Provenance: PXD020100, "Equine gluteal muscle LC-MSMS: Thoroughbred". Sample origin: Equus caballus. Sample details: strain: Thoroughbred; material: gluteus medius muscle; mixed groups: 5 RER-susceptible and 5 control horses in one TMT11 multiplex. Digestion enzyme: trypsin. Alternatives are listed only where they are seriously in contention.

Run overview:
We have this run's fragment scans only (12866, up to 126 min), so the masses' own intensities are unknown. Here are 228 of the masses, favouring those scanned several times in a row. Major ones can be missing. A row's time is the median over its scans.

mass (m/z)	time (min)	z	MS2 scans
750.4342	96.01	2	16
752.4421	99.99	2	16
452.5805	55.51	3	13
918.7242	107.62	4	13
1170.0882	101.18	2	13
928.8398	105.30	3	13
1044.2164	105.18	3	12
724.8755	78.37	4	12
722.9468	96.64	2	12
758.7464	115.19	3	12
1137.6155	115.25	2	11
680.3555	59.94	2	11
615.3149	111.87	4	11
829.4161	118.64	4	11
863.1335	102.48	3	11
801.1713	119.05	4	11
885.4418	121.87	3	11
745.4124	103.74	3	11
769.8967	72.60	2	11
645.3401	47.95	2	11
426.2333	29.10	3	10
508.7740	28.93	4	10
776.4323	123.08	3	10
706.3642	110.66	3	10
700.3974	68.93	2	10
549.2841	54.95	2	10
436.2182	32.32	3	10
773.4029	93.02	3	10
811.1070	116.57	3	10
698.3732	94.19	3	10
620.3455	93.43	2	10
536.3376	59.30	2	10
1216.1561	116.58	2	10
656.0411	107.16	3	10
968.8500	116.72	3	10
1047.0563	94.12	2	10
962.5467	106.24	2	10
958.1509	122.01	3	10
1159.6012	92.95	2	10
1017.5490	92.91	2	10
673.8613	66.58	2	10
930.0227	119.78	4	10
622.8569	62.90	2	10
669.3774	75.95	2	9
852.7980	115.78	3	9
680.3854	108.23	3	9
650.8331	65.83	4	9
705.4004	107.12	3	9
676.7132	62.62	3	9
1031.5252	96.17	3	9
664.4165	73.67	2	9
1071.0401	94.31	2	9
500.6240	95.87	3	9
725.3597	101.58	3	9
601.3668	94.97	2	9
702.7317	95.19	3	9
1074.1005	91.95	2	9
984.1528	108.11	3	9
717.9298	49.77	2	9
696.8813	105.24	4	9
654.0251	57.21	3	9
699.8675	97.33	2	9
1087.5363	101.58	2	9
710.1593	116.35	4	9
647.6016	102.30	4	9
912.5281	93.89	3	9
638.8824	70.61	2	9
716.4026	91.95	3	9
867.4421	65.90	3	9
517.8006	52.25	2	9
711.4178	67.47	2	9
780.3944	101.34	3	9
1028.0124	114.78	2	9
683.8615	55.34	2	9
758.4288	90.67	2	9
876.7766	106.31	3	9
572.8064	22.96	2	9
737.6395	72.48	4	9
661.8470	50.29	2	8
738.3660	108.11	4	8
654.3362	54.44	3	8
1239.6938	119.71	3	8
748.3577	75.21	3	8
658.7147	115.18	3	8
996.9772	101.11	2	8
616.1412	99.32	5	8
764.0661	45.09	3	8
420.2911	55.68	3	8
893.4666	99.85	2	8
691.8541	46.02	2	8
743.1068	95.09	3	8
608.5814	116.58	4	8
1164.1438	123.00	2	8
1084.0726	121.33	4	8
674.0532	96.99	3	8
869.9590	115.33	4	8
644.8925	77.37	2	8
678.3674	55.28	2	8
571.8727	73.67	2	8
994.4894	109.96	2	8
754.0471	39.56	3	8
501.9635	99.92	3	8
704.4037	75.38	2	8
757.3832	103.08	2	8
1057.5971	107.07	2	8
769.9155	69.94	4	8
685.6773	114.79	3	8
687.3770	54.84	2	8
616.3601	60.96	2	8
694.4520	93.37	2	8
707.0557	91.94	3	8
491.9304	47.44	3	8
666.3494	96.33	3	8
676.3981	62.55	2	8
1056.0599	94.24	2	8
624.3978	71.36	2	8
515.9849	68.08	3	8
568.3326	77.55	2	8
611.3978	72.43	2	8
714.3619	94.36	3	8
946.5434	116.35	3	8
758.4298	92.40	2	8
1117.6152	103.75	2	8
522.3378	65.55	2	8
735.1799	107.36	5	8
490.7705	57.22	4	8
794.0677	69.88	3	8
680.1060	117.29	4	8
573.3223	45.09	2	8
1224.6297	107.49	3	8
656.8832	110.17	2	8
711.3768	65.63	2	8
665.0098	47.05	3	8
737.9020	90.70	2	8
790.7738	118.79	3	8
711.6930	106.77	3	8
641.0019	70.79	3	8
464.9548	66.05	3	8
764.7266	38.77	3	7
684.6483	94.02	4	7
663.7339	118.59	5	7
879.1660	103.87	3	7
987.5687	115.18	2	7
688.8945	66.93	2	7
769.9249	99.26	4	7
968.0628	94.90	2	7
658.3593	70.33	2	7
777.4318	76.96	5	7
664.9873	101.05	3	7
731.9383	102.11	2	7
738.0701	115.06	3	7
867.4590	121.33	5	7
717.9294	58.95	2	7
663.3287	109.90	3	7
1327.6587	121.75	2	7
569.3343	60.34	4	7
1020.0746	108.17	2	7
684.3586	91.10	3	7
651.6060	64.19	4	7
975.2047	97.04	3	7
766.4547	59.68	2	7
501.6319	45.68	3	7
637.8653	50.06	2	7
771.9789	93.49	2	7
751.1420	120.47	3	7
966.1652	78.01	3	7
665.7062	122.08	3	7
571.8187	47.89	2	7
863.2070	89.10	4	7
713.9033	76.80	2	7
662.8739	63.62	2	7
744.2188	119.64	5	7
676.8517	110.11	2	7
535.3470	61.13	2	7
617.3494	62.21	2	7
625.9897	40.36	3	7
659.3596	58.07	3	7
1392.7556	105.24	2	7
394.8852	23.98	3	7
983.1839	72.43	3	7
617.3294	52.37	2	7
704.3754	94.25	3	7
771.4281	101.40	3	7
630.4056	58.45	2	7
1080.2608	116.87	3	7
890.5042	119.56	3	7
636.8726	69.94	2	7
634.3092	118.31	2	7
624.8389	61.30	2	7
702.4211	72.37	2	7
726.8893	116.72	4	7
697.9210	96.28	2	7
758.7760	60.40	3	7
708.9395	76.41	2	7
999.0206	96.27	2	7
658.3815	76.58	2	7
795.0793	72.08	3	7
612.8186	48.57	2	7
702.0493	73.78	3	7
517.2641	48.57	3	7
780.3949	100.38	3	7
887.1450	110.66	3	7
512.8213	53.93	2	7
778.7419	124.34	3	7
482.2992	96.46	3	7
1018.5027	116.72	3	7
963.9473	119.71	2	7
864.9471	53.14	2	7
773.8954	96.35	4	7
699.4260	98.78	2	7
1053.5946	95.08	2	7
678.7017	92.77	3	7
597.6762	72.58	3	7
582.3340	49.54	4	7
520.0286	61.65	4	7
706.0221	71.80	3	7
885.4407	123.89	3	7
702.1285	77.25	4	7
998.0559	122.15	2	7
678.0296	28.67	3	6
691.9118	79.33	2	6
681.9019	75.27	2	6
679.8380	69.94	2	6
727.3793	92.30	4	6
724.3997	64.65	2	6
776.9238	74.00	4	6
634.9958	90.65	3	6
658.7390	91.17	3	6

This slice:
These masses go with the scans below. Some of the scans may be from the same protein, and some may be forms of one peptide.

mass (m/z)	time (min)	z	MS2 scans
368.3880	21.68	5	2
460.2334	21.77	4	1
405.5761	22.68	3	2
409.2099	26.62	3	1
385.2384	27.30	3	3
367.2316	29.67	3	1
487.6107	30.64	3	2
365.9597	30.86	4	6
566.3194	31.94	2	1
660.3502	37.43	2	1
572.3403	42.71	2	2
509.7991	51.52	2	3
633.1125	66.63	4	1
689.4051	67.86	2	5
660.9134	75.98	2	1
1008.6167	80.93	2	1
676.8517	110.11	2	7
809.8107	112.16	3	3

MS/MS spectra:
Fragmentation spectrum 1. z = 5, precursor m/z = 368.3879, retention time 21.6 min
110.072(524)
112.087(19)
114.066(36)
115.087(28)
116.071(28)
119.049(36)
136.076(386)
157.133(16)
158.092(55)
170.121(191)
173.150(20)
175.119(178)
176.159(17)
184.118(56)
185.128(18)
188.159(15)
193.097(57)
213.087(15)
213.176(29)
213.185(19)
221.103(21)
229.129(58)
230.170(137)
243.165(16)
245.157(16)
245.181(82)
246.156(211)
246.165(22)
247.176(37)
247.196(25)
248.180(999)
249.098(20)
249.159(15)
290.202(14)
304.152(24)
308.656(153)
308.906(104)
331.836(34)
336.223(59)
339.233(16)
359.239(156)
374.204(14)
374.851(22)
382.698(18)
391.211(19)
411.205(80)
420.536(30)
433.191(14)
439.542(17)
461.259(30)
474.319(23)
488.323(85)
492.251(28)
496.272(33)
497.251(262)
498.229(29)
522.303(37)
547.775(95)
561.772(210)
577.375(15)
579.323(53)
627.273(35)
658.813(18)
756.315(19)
Peak assignments:
m/z 110.072: imm(H)
m/z 112.087: imm(R-NH3)
m/z 136.076: imm(Y)
m/z 157.133: int(IA-CO)
m/z 158.092: y1-NH3
m/z 175.119: y1
m/z 184.118: b1++
m/z 185.128: int(IA)
m/z 213.087: int(PD)
m/z 229.129: y2-NH3
m/z 230.170: cleaved tag
m/z 246.156: y2
m/z 304.152: b3-H2O++
m/z 331.836: b6+++
m/z 339.233: a1
m/z 359.239: y3
m/z 374.851: b7+++
m/z 382.698: b4-NH3++
m/z 391.211: b4++
m/z 420.536: b8+++
m/z 439.542: b9+++
m/z 496.272: b2
m/z 497.251: b6++
m/z 498.229: int(ERPD)
m/z 522.303: y4
m/z 561.772: b7++
m/z 579.323: y5
m/z 658.813: b9++
Assignment: (tmt)-HEERPDEHGYIAR, high, 99%
From: Heat shock protein beta-6 (HSPB6, A0A3Q2HPI8)

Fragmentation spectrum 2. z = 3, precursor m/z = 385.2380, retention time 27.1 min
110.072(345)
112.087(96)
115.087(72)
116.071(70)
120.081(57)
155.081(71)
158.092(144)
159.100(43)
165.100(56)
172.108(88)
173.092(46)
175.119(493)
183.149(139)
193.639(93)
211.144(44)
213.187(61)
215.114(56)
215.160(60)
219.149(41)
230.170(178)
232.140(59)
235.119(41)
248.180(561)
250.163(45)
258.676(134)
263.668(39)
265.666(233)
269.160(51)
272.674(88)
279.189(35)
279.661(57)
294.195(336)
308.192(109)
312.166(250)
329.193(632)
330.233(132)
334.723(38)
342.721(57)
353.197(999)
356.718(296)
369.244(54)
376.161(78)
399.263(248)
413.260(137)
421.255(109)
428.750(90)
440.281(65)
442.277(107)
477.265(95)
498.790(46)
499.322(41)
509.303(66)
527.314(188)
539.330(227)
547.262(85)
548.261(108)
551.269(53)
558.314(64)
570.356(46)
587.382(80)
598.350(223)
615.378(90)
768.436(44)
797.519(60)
Peak assignments:
m/z 112.087: imm(R-NH3)
m/z 158.092: y1-NH3
m/z 165.100: y3++
m/z 175.119: y1
m/z 193.639: b1++
m/z 215.114: y2-NH3
m/z 230.170: cleaved tag
m/z 232.140: y2
m/z 263.668: b3-H2O++
m/z 272.674: b3++
m/z 308.192: b4++
m/z 312.166: y3-NH3
m/z 329.193: y3
m/z 356.718: b5++
m/z 413.260: b6++
m/z 440.281: b2-NH3
m/z 442.277: y4
m/z 527.314: b3-NH3
m/z 539.330: y5
m/z 587.382: a4
m/z 598.350: b4-NH3
m/z 615.378: b4
m/z 768.436: y8
Assignment: (tmt)-RASAPLPGR, high, 99%
From: Heat shock protein beta-6 (HSPB6, A0A3Q2HPI8)

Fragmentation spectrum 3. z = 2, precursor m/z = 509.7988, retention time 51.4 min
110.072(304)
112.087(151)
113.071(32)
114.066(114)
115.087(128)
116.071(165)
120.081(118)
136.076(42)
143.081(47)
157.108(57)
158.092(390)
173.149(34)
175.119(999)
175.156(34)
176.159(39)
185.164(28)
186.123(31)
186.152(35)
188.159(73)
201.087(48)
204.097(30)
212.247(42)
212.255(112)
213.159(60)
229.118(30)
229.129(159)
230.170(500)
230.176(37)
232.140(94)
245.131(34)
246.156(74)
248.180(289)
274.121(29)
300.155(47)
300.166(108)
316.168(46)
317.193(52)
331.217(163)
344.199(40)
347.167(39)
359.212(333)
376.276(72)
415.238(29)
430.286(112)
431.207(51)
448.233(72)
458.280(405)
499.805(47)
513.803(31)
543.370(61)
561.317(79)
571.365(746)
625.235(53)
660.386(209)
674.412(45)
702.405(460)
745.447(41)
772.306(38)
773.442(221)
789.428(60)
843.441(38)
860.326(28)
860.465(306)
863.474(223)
Peak assignments:
m/z 112.087: imm(R-NH3)
m/z 115.087: int(AA-CO)
m/z 143.081: int(AA)
m/z 157.108: y1-H2O
m/z 158.092: y1-NH3
m/z 175.119: y1
m/z 185.164: int(VL-CO)
m/z 213.159: int(VL)
m/z 229.129: y2-NH3
m/z 230.170: cleaved tag
m/z 245.131: int(LM)
m/z 246.156: y2
m/z 274.121: int(MAA)
m/z 300.166: y3-NH3
m/z 316.168: int(LMA)
m/z 317.193: y3
m/z 331.217: a1
m/z 344.199: int(VLM)
m/z 359.212: b1
m/z 415.238: int(VLMA)
m/z 430.286: a2
m/z 431.207: y4-NH3
m/z 448.233: y4
m/z 458.280: b2
m/z 543.370: a3
m/z 561.317: y5
m/z 571.365: b3
m/z 660.386: y6
m/z 674.412: a4
m/z 702.405: b4
m/z 745.447: a5
m/z 773.442: b5
Assignment: (tmt)-EVLMAAR, high, 99%
From: Cytochrome c oxidase subunit 5B, mitochondrial (ANKRD23, A0A3Q2HIK9)

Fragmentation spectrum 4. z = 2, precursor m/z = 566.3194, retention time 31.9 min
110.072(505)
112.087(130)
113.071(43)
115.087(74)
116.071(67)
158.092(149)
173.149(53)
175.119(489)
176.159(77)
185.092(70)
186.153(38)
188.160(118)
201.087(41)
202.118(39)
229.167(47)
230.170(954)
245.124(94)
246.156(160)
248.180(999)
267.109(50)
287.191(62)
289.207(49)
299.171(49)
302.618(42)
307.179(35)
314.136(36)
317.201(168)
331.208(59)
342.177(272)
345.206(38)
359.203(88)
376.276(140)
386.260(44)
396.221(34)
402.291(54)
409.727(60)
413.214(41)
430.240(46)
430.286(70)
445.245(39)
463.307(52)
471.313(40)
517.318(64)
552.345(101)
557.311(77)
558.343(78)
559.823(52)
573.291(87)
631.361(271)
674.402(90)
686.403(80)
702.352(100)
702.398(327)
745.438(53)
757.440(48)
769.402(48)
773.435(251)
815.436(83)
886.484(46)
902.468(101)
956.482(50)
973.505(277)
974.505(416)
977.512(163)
Peak assignments:
m/z 112.087: imm(R-NH3)
m/z 158.092: y1-NH3
m/z 175.119: y1
m/z 230.170: cleaved tag
m/z 245.124: y2-NH3
m/z 289.207: a1
m/z 317.201: b1
m/z 342.177: y3-NH3
m/z 359.203: y3
m/z 402.291: a2
m/z 413.214: y4-NH3
m/z 430.240: y4
m/z 430.286: b2
m/z 517.318: b3
m/z 557.311: p-H2O++
m/z 631.361: b4
m/z 674.402: a5
m/z 702.352: y7
m/z 702.398: b5
m/z 745.438: a6
m/z 773.435: b6
m/z 815.436: y8
Assignment: (tmt)-SISNAAPSR, high, 99%
From: Muscle-restricted coiled-coil protein (CAVIN4, F7A8K8)

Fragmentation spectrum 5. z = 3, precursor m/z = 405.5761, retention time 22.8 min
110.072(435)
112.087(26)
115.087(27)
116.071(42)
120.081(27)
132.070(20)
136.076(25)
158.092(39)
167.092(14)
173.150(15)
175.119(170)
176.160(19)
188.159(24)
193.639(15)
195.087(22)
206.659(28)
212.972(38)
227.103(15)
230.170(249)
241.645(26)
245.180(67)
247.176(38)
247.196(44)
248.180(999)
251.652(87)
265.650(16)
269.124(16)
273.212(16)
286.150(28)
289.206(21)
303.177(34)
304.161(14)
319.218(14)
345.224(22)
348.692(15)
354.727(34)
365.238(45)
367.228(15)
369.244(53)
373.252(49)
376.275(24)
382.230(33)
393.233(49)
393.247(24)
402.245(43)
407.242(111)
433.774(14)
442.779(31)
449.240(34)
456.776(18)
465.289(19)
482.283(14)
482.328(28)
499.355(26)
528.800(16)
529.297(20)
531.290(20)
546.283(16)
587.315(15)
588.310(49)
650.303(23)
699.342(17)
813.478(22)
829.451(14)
Peak assignments:
m/z 112.087: imm(R-NH3)
m/z 158.092: y1-NH3
m/z 175.119: y1
m/z 193.639: b1++
m/z 230.170: cleaved tag
m/z 286.150: y2-NH3
m/z 303.177: y2
m/z 402.245: y3
m/z 407.242: b5++
m/z 456.776: b6++
m/z 482.328: b2-NH3
m/z 499.355: b2
m/z 531.290: y4
m/z 588.310: y5
m/z 699.342: y6-NH3
m/z 813.478: b5
m/z 829.451: y7
Assignment: (tmt)-RLQGEVQR, high, 99%
From: VAMP associated protein B and C (VAPB, F7BJR6)

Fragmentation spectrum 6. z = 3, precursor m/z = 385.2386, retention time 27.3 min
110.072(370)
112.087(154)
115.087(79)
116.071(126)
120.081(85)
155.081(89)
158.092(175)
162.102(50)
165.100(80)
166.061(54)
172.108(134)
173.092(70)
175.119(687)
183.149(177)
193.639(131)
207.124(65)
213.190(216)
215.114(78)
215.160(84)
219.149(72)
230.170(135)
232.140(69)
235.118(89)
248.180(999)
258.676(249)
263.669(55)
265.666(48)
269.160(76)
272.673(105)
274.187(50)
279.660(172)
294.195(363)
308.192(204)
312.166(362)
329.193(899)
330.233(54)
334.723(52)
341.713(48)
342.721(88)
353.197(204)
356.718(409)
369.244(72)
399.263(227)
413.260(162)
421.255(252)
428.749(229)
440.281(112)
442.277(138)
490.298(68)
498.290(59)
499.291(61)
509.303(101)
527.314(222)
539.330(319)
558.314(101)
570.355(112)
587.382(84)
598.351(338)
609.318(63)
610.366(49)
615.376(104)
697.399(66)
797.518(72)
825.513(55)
The same precursor as scan 2 and at about the same time. Shared peaks include that scan's b5++, b6++, y1, y2, y3, y3++, y4 and y5.
Peak assignments:
m/z 112.087: imm(R-NH3)
m/z 155.081: int(PG)
m/z 158.092: y1-NH3
m/z 165.100: y3++
m/z 175.119: y1
m/z 193.639: b1++
m/z 215.114: y2-NH3
m/z 230.170: cleaved tag
m/z 232.140: y2
m/z 263.669: b3-H2O++
m/z 272.673: b3++
m/z 308.192: b4++
m/z 312.166: y3-NH3
m/z 329.193: y3
m/z 356.718: b5++
m/z 413.260: b6++
m/z 440.281: b2-NH3
m/z 442.277: y4
m/z 490.298: b8++
m/z 527.314: b3-NH3
m/z 539.330: y5
m/z 587.382: a4
m/z 598.351: b4-NH3
m/z 610.366: y6
m/z 615.376: b4
m/z 697.399: y7
m/z 797.518: a6
m/z 825.513: b6
Assignment: (tmt)-RASAPLPGR, high, 99%
From: Heat shock protein beta-6 (HSPB6, A0A3Q2HPI8)

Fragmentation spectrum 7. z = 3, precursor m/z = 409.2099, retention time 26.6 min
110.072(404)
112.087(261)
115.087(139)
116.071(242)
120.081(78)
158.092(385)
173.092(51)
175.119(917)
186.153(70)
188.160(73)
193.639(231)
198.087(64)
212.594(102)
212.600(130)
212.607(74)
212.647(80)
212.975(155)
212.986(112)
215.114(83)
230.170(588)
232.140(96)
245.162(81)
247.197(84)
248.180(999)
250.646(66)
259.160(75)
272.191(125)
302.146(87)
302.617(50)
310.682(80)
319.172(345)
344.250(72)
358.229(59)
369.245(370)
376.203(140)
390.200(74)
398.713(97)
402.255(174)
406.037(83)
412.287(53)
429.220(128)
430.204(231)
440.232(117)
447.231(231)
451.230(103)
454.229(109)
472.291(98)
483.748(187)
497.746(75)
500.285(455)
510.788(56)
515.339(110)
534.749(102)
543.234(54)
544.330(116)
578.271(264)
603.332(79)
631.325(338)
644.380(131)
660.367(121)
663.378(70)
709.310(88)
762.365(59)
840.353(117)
Peak assignments:
m/z 112.087: imm(R-NH3)
m/z 158.092: y1-NH3
m/z 175.119: y1
m/z 193.639: b1++
m/z 215.114: y2-NH3
m/z 230.170: cleaved tag
m/z 232.140: y2
m/z 250.646: b2-NH3++
m/z 259.160: b2++
m/z 302.146: y3-NH3
m/z 319.172: y3
m/z 390.200: b4++
m/z 429.220: y4-H2O
m/z 430.204: y4-NH3
m/z 447.231: y4
m/z 454.229: b5++
m/z 497.746: b6++
m/z 500.285: b2-NH3
m/z 578.271: y5
m/z 631.325: b3-NH3
m/z 709.310: y6
m/z 762.365: b4-NH3
m/z 840.353: y7
Assignment: (tmt)-RMMMQSGR, high, 99%
From: ADP/ATP translocase (SLC25A4, A0A9L0R3S6)

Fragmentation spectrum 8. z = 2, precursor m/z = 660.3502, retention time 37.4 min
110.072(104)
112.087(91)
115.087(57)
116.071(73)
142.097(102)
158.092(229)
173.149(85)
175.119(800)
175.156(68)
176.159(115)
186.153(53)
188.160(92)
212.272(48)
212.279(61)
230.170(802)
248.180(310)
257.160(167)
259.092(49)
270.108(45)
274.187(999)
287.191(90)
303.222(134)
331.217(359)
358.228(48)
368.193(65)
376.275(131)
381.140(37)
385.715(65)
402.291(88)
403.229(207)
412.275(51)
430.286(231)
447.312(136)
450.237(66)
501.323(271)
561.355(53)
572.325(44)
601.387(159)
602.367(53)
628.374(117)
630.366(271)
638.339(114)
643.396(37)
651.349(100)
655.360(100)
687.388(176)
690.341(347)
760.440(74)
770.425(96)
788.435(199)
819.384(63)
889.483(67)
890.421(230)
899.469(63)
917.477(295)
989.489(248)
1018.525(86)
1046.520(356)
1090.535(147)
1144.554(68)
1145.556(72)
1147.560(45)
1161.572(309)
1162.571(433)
Peak assignments:
m/z 112.087: imm(R-NH3)
m/z 158.092: y1-NH3
m/z 175.119: y1
m/z 230.170: cleaved tag
m/z 257.160: y2-NH3
m/z 259.092: int(EE)
m/z 274.187: y2
m/z 303.222: a1
m/z 331.217: b1
m/z 402.291: a2
m/z 403.229: y3
m/z 412.275: b2-H2O
m/z 430.286: b2
m/z 501.323: b3
m/z 602.367: a4
m/z 630.366: b4
m/z 651.349: p-H2O++
m/z 687.388: b5
m/z 690.341: y6
m/z 760.440: a6
m/z 770.425: b6-H2O
m/z 788.435: b6
m/z 819.384: y7
m/z 889.483: a7
m/z 890.421: y8
m/z 899.469: b7-H2O
m/z 917.477: b7
m/z 989.489: y9
m/z 1018.525: a8
m/z 1046.520: b8
Assignment: (tmt)-TVAEGTEEVR, high, 99%
From: Muscle-restricted coiled-coil protein (CAVIN4, F7A8K8)

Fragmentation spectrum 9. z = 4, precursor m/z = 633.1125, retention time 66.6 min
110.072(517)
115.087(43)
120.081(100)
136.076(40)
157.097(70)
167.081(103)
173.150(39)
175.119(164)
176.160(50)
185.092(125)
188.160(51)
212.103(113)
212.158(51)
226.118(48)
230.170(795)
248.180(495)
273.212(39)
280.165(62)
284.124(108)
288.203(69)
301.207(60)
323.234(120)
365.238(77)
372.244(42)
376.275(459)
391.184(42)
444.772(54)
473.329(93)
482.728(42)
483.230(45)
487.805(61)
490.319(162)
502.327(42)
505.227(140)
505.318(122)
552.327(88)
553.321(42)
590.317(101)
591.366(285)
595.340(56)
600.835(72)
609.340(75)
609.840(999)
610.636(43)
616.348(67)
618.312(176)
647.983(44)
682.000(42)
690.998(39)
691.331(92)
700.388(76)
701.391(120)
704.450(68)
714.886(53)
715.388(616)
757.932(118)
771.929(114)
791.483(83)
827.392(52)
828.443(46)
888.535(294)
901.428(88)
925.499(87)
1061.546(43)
Peak assignments:
m/z 157.097: int(PS-CO)
m/z 167.081: int(PS-H2O)
m/z 185.092: int(PS)
m/z 212.103: int(PN)
m/z 230.170: cleaved tag
m/z 273.212: a1
m/z 301.207: b1
m/z 372.244: b2
m/z 376.275: y1
m/z 444.772: y6++
m/z 487.805: b6++
m/z 490.319: y2
m/z 552.327: b7++
m/z 591.366: y3
m/z 600.835: b8-H2O++
m/z 609.840: b8++
m/z 704.450: y4
m/z 715.388: b10++
m/z 771.929: b11++
m/z 791.483: y5
m/z 888.535: y6
Assignment: (tmt)-AASGTK(tmt)EDPNLVPSITNK(tmt), high, 99%
From: Cytochrome c oxidase subunit 5B, mitochondrial (ANKRD23, A0A3Q2HIK9)

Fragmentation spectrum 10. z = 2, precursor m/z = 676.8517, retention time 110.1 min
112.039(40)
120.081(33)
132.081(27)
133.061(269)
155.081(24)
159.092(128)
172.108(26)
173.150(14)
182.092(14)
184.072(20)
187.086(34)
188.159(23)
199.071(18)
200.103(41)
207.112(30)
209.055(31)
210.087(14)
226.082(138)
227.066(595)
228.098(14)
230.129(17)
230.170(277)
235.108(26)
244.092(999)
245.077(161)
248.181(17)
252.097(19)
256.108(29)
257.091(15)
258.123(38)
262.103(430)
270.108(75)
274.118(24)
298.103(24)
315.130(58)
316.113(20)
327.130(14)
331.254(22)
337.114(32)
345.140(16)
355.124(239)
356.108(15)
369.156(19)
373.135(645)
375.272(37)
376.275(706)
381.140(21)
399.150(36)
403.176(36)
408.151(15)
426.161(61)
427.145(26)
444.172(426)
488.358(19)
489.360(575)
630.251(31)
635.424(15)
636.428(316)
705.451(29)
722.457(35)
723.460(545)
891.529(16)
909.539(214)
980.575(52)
Peak assignments:
m/z 120.081: imm(F)
m/z 159.092: imm(W)
m/z 172.108: int(QA-CO)
m/z 200.103: int(QA)
m/z 207.112: int(SF-CO)
m/z 227.066: b2-H2O
m/z 230.129: int(AW-CO)
m/z 230.170: cleaved tag
m/z 235.108: int(SF)
m/z 244.092: int(DQ)
m/z 245.077: b2
m/z 256.108: int(WS-H2O)
m/z 258.123: int(AW)
m/z 274.118: int(WS)
m/z 315.130: int(DQA)
m/z 345.140: a3
m/z 355.124: b3-H2O
m/z 356.108: b3-NH3
m/z 373.135: b3
m/z 376.275: y1
m/z 426.161: b4-H2O
m/z 427.145: b4-NH3
m/z 444.172: b4
m/z 489.360: y2
m/z 630.251: b5
m/z 636.428: y3
m/z 705.451: y4-H2O
m/z 723.460: y4
m/z 891.529: y5-H2O
m/z 909.539: y5
m/z 980.575: y6
Assignment: (ac)-SDQAWSFLK(tmt), high, 99%
From: ADP/ATP translocase (SLC25A4, A0A9L0R3S6)

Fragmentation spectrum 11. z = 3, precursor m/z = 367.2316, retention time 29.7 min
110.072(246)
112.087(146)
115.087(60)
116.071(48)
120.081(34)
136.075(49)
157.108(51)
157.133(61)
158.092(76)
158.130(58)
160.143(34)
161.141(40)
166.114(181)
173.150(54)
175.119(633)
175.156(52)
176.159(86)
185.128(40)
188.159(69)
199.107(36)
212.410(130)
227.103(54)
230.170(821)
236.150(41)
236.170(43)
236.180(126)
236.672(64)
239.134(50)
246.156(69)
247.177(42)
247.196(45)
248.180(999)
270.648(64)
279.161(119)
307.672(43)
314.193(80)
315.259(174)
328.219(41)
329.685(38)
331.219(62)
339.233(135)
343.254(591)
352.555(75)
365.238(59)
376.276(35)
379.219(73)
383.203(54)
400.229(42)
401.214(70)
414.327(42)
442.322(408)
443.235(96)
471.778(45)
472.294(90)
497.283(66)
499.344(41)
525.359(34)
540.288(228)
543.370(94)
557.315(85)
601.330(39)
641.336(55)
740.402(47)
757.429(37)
Peak assignments:
m/z 112.087: imm(R-NH3)
m/z 157.108: y1-H2O
m/z 158.092: y1-NH3
m/z 166.114: y2++
m/z 175.119: y1
m/z 199.107: int(TP)
m/z 227.103: int(PE)
m/z 230.170: cleaved tag
m/z 270.648: y4-NH3++
m/z 279.161: y4++
m/z 314.193: y2-NH3
m/z 315.259: a1
m/z 329.685: y5++
m/z 331.219: y2
m/z 343.254: b1
m/z 379.219: y6++
m/z 383.203: int(PER)
m/z 414.327: a2
m/z 442.322: b2
m/z 443.235: y3-NH3
m/z 525.359: b3-H2O
m/z 540.288: y4-NH3
m/z 543.370: b3
m/z 557.315: y4
m/z 641.336: y5-NH3
m/z 740.402: y6-NH3
m/z 757.429: y6
Assignment: (tmt)-IVTPERR, fairly high, 90%
From: Muscle-restricted coiled-coil protein (CAVIN4, F7A8K8)

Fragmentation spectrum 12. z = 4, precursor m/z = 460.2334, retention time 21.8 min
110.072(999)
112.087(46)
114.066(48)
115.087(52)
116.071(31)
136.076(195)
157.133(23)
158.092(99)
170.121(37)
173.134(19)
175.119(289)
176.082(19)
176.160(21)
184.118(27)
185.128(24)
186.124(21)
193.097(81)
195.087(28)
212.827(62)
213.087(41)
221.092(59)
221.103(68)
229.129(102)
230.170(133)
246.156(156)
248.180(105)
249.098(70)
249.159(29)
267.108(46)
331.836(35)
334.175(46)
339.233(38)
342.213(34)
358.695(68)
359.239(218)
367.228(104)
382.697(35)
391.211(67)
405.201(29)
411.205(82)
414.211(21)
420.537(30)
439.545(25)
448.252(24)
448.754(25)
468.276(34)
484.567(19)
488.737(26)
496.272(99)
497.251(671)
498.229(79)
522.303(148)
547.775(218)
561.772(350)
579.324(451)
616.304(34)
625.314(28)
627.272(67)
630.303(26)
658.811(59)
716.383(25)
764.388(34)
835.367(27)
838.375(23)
Same neutral mass as scan 1, in a different charge state and at about the same time. Shared peaks include scan 1's b8+++, b9++, b9+++, y1, y2, y3, y4 and y5.
Peak assignments:
m/z 110.072: imm(H)
m/z 112.087: imm(R-NH3)
m/z 136.076: imm(Y)
m/z 157.133: int(IA-CO)
m/z 158.092: y1-NH3
m/z 175.119: y1
m/z 184.118: b1++
m/z 185.128: int(IA)
m/z 193.097: int(GY-CO)
m/z 195.087: int(HG)
m/z 213.087: int(PD)
m/z 221.092: int(GY)
m/z 229.129: y2-NH3
m/z 230.170: cleaved tag
m/z 246.156: y2
m/z 249.098: int(EH-H2O)
m/z 267.108: int(EH)
m/z 331.836: b6+++
m/z 334.175: int(GYI)
m/z 339.233: a1
m/z 342.213: y3-NH3
m/z 358.695: y6++
m/z 359.239: y3
m/z 367.228: b1
m/z 382.697: b4-NH3++
m/z 391.211: b4++
m/z 414.211: y7-H2O++
m/z 420.537: b8+++
m/z 439.545: b9+++
m/z 468.276: a2
m/z 488.737: b6-NH3++
m/z 496.272: b2
m/z 497.251: b6++
m/z 498.229: int(ERPD)
m/z 522.303: y4
m/z 561.772: b7++
m/z 579.324: y5
m/z 625.314: b3
m/z 630.303: b8++
m/z 658.811: b9++
m/z 716.383: y6
m/z 764.388: b4-NH3
Assignment: (tmt)-HEERPDEHGYIAR, high, 99%
From: Heat shock protein beta-6 (HSPB6, A0A3Q2HPI8)

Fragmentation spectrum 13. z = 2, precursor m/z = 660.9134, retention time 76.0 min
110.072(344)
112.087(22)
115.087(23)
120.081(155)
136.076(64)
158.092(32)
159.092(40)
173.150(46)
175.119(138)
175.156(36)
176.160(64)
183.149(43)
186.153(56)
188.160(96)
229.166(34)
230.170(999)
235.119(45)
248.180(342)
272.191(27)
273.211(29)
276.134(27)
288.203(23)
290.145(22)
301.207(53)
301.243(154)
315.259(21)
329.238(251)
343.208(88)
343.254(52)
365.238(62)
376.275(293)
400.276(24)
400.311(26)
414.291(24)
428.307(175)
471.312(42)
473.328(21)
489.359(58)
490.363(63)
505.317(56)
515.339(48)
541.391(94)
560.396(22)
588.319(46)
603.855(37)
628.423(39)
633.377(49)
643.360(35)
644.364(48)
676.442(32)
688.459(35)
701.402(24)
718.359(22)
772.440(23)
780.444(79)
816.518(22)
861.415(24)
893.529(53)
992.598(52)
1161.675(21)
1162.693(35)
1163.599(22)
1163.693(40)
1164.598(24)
Peak assignments:
m/z 120.081: imm(F)
m/z 230.170: cleaved tag
m/z 301.243: a1
m/z 329.238: b1
m/z 376.275: y1
m/z 400.311: a2
m/z 428.307: b2
m/z 505.317: y2
m/z 541.391: b3
m/z 633.377: y3
m/z 688.459: b4
m/z 780.444: y4
m/z 816.518: b5
m/z 893.529: y5
m/z 992.598: y6
Assignment: (tmt)-VVIFQEK(tmt), high, 99%
From: Muscle-restricted coiled-coil protein (CAVIN4, F7A8K8)

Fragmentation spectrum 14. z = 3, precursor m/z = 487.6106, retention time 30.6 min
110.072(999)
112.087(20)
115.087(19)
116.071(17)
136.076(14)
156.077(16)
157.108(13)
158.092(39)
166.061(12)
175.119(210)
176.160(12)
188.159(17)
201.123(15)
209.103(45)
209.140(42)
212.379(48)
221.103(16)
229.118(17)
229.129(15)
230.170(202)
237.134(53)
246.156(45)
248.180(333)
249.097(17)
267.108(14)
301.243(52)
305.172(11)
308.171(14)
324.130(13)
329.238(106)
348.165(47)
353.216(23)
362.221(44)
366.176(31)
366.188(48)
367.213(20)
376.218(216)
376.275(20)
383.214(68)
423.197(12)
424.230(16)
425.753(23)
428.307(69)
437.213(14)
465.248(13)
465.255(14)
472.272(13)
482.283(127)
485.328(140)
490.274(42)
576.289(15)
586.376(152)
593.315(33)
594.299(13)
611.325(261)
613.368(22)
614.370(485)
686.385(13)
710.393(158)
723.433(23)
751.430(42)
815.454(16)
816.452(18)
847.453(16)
Peak assignments:
m/z 110.072: imm(H)
m/z 112.087: imm(R-NH3)
m/z 157.108: y1-H2O
m/z 158.092: y1-NH3
m/z 175.119: y1
m/z 201.123: int(VE-CO)
m/z 209.103: int(HA)
m/z 209.140: int(HV-CO)
m/z 229.118: int(VE)
m/z 229.129: y2-NH3
m/z 230.170: cleaved tag
m/z 237.134: int(HV)
m/z 246.156: y2
m/z 249.097: int(EH-H2O)
m/z 267.108: int(EH)
m/z 301.243: a1
m/z 308.171: int(VHA)
m/z 324.130: int(GEH)
m/z 329.238: b1
m/z 348.165: int(EHV-H2O)
m/z 366.176: int(EHV)
m/z 366.188: y3-NH3
m/z 367.213: b5-H2O++
m/z 376.218: b5++
m/z 383.214: y3
m/z 423.197: int(VGEH)
m/z 424.230: y7++
m/z 425.753: b6++
m/z 428.307: b2
m/z 437.213: int(EVHA)
m/z 465.248: int(HVEV)
m/z 465.255: y4-NH3
m/z 482.283: y4
m/z 485.328: b3
m/z 490.274: b7++
m/z 586.376: a4
m/z 593.315: y5-H2O
m/z 594.299: y5-NH3
m/z 611.325: y5
m/z 614.370: b4
m/z 710.393: y6
m/z 723.433: a5
m/z 751.430: b5
m/z 847.453: y7
Assignment: (tmt)-VVGEHVEVHAR, high, 99%
From: Heat shock protein beta-6 (HSPB6, A0A3Q2HPI8)

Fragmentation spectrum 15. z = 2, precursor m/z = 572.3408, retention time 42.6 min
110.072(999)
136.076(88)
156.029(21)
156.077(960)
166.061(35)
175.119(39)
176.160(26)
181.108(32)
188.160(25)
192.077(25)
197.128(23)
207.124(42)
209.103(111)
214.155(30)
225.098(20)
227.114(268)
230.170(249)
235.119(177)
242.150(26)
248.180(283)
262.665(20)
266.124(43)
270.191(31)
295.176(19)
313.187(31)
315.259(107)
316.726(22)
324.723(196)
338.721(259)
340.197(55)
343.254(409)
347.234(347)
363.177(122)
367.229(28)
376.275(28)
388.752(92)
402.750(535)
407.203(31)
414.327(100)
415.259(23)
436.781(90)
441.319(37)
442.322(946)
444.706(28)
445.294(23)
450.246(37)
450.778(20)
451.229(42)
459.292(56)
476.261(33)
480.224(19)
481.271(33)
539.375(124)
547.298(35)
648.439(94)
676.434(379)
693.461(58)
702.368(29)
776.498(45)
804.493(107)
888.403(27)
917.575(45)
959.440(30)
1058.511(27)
Peak assignments:
m/z 110.072: imm(H)
m/z 156.077: y1
m/z 197.128: int(VP)
m/z 207.124: int(PH-CO)
m/z 209.103: y2-H2O
m/z 214.155: int(QL-CO)
m/z 227.114: y2
m/z 230.170: cleaved tag
m/z 235.119: int(PH)
m/z 242.150: int(QL)
m/z 266.124: int(HQ)
m/z 313.187: int(QLA)
m/z 315.259: a1
m/z 338.721: b4++
m/z 340.197: y3
m/z 343.254: b1
m/z 363.177: int(PHQ)
m/z 402.750: b5++
m/z 414.327: a2
m/z 442.322: b2
m/z 450.246: y4-H2O
m/z 450.778: b6-NH3++
m/z 451.229: y4-NH3
m/z 459.292: b6++
m/z 476.261: int(PHQL)
m/z 539.375: b3
m/z 547.298: int(PHQLA)
m/z 648.439: a4
m/z 676.434: b4
m/z 702.368: y6
m/z 776.498: a5
m/z 804.493: b5
m/z 917.575: b6
Assignment: (tmt)-LVPHQLAH, high, 99%
From: Cytochrome c oxidase subunit 5B, mitochondrial (ANKRD23, A0A3Q2HIK9)

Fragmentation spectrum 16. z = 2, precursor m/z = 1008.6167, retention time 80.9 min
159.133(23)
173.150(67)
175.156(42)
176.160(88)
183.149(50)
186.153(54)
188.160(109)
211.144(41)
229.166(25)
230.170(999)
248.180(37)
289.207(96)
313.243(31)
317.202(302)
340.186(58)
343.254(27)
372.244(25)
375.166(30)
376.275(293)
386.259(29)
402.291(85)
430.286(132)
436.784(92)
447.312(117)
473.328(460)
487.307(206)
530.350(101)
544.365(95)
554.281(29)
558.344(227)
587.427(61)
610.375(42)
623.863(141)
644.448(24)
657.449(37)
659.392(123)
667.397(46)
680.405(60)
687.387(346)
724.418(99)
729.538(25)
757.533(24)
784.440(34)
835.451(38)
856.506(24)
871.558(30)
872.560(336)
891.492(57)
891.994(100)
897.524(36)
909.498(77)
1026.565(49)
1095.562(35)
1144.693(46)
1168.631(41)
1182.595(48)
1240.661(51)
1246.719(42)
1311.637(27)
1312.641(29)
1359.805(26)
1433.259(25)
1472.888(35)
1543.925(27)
Peak assignments:
m/z 230.170: cleaved tag
m/z 375.166: int(PYN)
m/z 376.275: y1
m/z 473.328: y2
m/z 544.365: y3
m/z 587.427: b1
m/z 623.863: b7++
m/z 644.448: b2
m/z 657.449: y4
m/z 680.405: b8++
m/z 729.538: a3
m/z 757.533: b3
m/z 872.560: b4
m/z 1144.693: y8
m/z 1246.719: b7
m/z 1359.805: b8
m/z 1472.888: b9
m/z 1543.925: b10
Assignment: (tmt)-K(tmt)GLDPYNILAPK(tmt), high, 99%
From: Cytochrome c oxidase subunit 5B, mitochondrial (ANKRD23, A0A3Q2HIK9)

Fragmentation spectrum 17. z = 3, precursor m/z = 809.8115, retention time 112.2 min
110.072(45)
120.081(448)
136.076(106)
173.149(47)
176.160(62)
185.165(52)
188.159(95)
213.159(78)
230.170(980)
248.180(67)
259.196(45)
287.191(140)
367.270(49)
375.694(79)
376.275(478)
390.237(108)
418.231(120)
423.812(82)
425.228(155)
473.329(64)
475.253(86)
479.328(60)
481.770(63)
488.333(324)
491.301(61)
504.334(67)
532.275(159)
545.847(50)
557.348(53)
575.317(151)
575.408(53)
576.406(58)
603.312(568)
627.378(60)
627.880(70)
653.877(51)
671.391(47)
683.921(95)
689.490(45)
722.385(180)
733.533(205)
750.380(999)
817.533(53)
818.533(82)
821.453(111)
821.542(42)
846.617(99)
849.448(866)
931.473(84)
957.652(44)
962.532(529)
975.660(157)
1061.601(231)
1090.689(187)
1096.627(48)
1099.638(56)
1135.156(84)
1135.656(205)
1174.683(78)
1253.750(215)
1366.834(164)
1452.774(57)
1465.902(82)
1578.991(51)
Peak assignments:
m/z 120.081: imm(F)
m/z 136.076: imm(Y)
m/z 185.165: int(VL-CO)
m/z 213.159: int(VL)
m/z 230.170: cleaved tag
m/z 259.196: a1
m/z 287.191: b1
m/z 367.270: y2++
m/z 376.275: y1
m/z 390.237: a2
m/z 418.231: b2
m/z 423.812: y3++
m/z 475.253: b3
m/z 479.328: y4-H2O++
m/z 488.333: y4++
m/z 532.275: b4
m/z 545.847: y5++
m/z 575.317: a5
m/z 603.312: b5
m/z 627.378: y6++
m/z 627.880: y6++ 13C
m/z 683.921: y7++
m/z 722.385: a6
m/z 733.533: y2
m/z 750.380: b6
m/z 821.453: a7
m/z 846.617: y3
m/z 849.448: b7
m/z 957.652: y4-H2O
m/z 962.532: b8
m/z 975.660: y4
m/z 1061.601: b9
m/z 1090.689: y5
m/z 1174.683: b10
m/z 1253.750: y6
m/z 1366.834: y7
m/z 1452.774: b12
m/z 1465.902: y8
m/z 1578.991: y9
Assignment: (tmt)-GMGGAFVLVLYDEIK(tmt)K(tmt), low, 50%; (tmt)-GMGGAFVLVLYDELK(tmt)K(tmt), low, 50%
These differ only by I and L, which have the same mass.
From: ADP/ATP translocase (SLC25A4, A0A9L0R3S6)

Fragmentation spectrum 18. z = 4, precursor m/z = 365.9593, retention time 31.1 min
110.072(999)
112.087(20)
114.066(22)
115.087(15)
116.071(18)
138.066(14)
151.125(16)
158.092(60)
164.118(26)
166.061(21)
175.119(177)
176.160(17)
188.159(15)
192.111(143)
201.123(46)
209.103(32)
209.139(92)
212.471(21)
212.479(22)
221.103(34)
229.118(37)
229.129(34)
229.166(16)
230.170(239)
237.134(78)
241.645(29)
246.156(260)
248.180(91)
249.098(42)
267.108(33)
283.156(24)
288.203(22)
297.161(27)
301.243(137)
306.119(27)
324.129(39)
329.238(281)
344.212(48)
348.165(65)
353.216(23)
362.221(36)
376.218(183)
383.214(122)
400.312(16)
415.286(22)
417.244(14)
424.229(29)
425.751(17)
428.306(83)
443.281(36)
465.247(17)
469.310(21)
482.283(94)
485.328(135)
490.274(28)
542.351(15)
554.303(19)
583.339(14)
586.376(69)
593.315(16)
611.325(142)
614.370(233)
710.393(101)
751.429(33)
Same neutral mass as scan 14, in a different charge state. The peaks in common include that scan's b7++, y1, y2, y3, y4, y5, y6 and y7++.
Peak assignments:
m/z 110.072: imm(H)
m/z 112.087: imm(R-NH3)
m/z 158.092: y1-NH3
m/z 175.119: y1
m/z 192.111: y3++
m/z 201.123: int(VE-CO)
m/z 209.103: int(HA)
m/z 209.139: int(HV-CO)
m/z 229.118: int(VE)
m/z 229.129: y2-NH3
m/z 230.170: cleaved tag
m/z 237.134: int(HV)
m/z 241.645: y4++
m/z 246.156: y2
m/z 249.098: int(EH-H2O)
m/z 267.108: int(EH)
m/z 283.156: y7+++
m/z 297.161: y5-H2O++
m/z 301.243: a1
m/z 306.119: int(GEH-H2O)
m/z 324.129: int(GEH)
m/z 329.238: b1
m/z 376.218: b5++
m/z 383.214: y3
m/z 400.312: a2
m/z 424.229: y7++
m/z 425.751: b6++
m/z 428.306: b2
m/z 465.247: int(HVEV)
m/z 482.283: y4
m/z 485.328: b3
m/z 490.274: b7++
m/z 586.376: a4
m/z 593.315: y5-H2O
m/z 611.325: y5
m/z 614.370: b4
m/z 710.393: y6
m/z 751.429: b5
Assignment: (tmt)-VVGEHVEVHAR, high, 99%
From: Heat shock protein beta-6 (HSPB6, A0A3Q2HPI8)

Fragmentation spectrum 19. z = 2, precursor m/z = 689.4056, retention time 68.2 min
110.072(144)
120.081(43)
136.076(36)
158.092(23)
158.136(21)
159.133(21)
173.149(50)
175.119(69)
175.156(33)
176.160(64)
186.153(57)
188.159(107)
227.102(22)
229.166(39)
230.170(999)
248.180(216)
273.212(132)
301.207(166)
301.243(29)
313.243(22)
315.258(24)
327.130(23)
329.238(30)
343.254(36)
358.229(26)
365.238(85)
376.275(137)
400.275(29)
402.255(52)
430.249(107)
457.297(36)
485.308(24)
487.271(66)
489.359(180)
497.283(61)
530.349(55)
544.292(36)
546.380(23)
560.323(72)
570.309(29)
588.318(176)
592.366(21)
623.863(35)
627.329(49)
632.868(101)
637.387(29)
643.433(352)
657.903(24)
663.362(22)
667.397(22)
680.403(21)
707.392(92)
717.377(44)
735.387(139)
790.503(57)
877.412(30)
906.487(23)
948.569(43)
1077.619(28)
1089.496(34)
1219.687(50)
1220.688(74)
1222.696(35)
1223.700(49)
Peak assignments: no assignments
Assignment: no reliable match

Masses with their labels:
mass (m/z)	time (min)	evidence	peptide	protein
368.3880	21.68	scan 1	(tmt)-HEERPDEHGYIAR	HSPB6
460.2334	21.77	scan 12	(tmt)-HEERPDEHGYIAR	HSPB6
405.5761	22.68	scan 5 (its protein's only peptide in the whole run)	(tmt)-RLQGEVQR	VAPB (rests on one peptide)
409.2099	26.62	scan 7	(tmt)-RMMMQSGR	SLC25A4
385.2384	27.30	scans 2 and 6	(tmt)-RASAPLPGR	HSPB6
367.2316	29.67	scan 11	(tmt)-IVTPERR	CAVIN4
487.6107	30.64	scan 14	(tmt)-VVGEHVEVHAR	HSPB6
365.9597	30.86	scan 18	(tmt)-VVGEHVEVHAR	HSPB6
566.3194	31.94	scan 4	(tmt)-SISNAAPSR	CAVIN4
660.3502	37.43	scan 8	(tmt)-TVAEGTEEVR	CAVIN4
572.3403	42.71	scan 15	(tmt)-LVPHQLAH	ANKRD23
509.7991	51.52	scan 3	(tmt)-EVLMAAR	ANKRD23
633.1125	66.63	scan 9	(tmt)-AASGTK(tmt)EDPNLVPSITNK(tmt)	ANKRD23
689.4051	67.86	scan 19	unknown	-
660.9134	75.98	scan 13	(tmt)-VVIFQEK(tmt)	CAVIN4
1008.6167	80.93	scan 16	(tmt)-K(tmt)GLDPYNILAPK(tmt)	ANKRD23
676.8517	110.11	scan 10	(ac)-SDQAWSFLK(tmt)	SLC25A4
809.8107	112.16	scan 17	(tmt)-GMGGAFVLVLYDEIK(tmt)K(tmt) (I or L uncertain)	SLC25A4

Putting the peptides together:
- Scans 1, 2, 6, 12, 14 and 18: 3 peptides of Heat shock protein beta-6 (HSPB6, A0A3Q2HPI8). These scans cover residues 14-22 and 87-110 of its 158 residues.
- Scans 3, 9, 15 and 16: 4 peptides of Cytochrome c oxidase subunit 5B, mitochondrial (ANKRD23, A0A3Q2HIK9). These scans cover residues 47-83 and 119-126 of its 126 residues.
- Scans 4, 8, 11 and 13: 4 peptides of Muscle-restricted coiled-coil protein (CAVIN4, F7A8K8). These scans cover residues 132-138, 224-230, 257-265 and 280-289 of its 363 residues.
- Scans 7, 10 and 17: 3 peptides of ADP/ATP translocase (SLC25A4, A0A9L0R3S6). These scans cover residues 67-75, 302-309 and 346-361 of its 363 residues.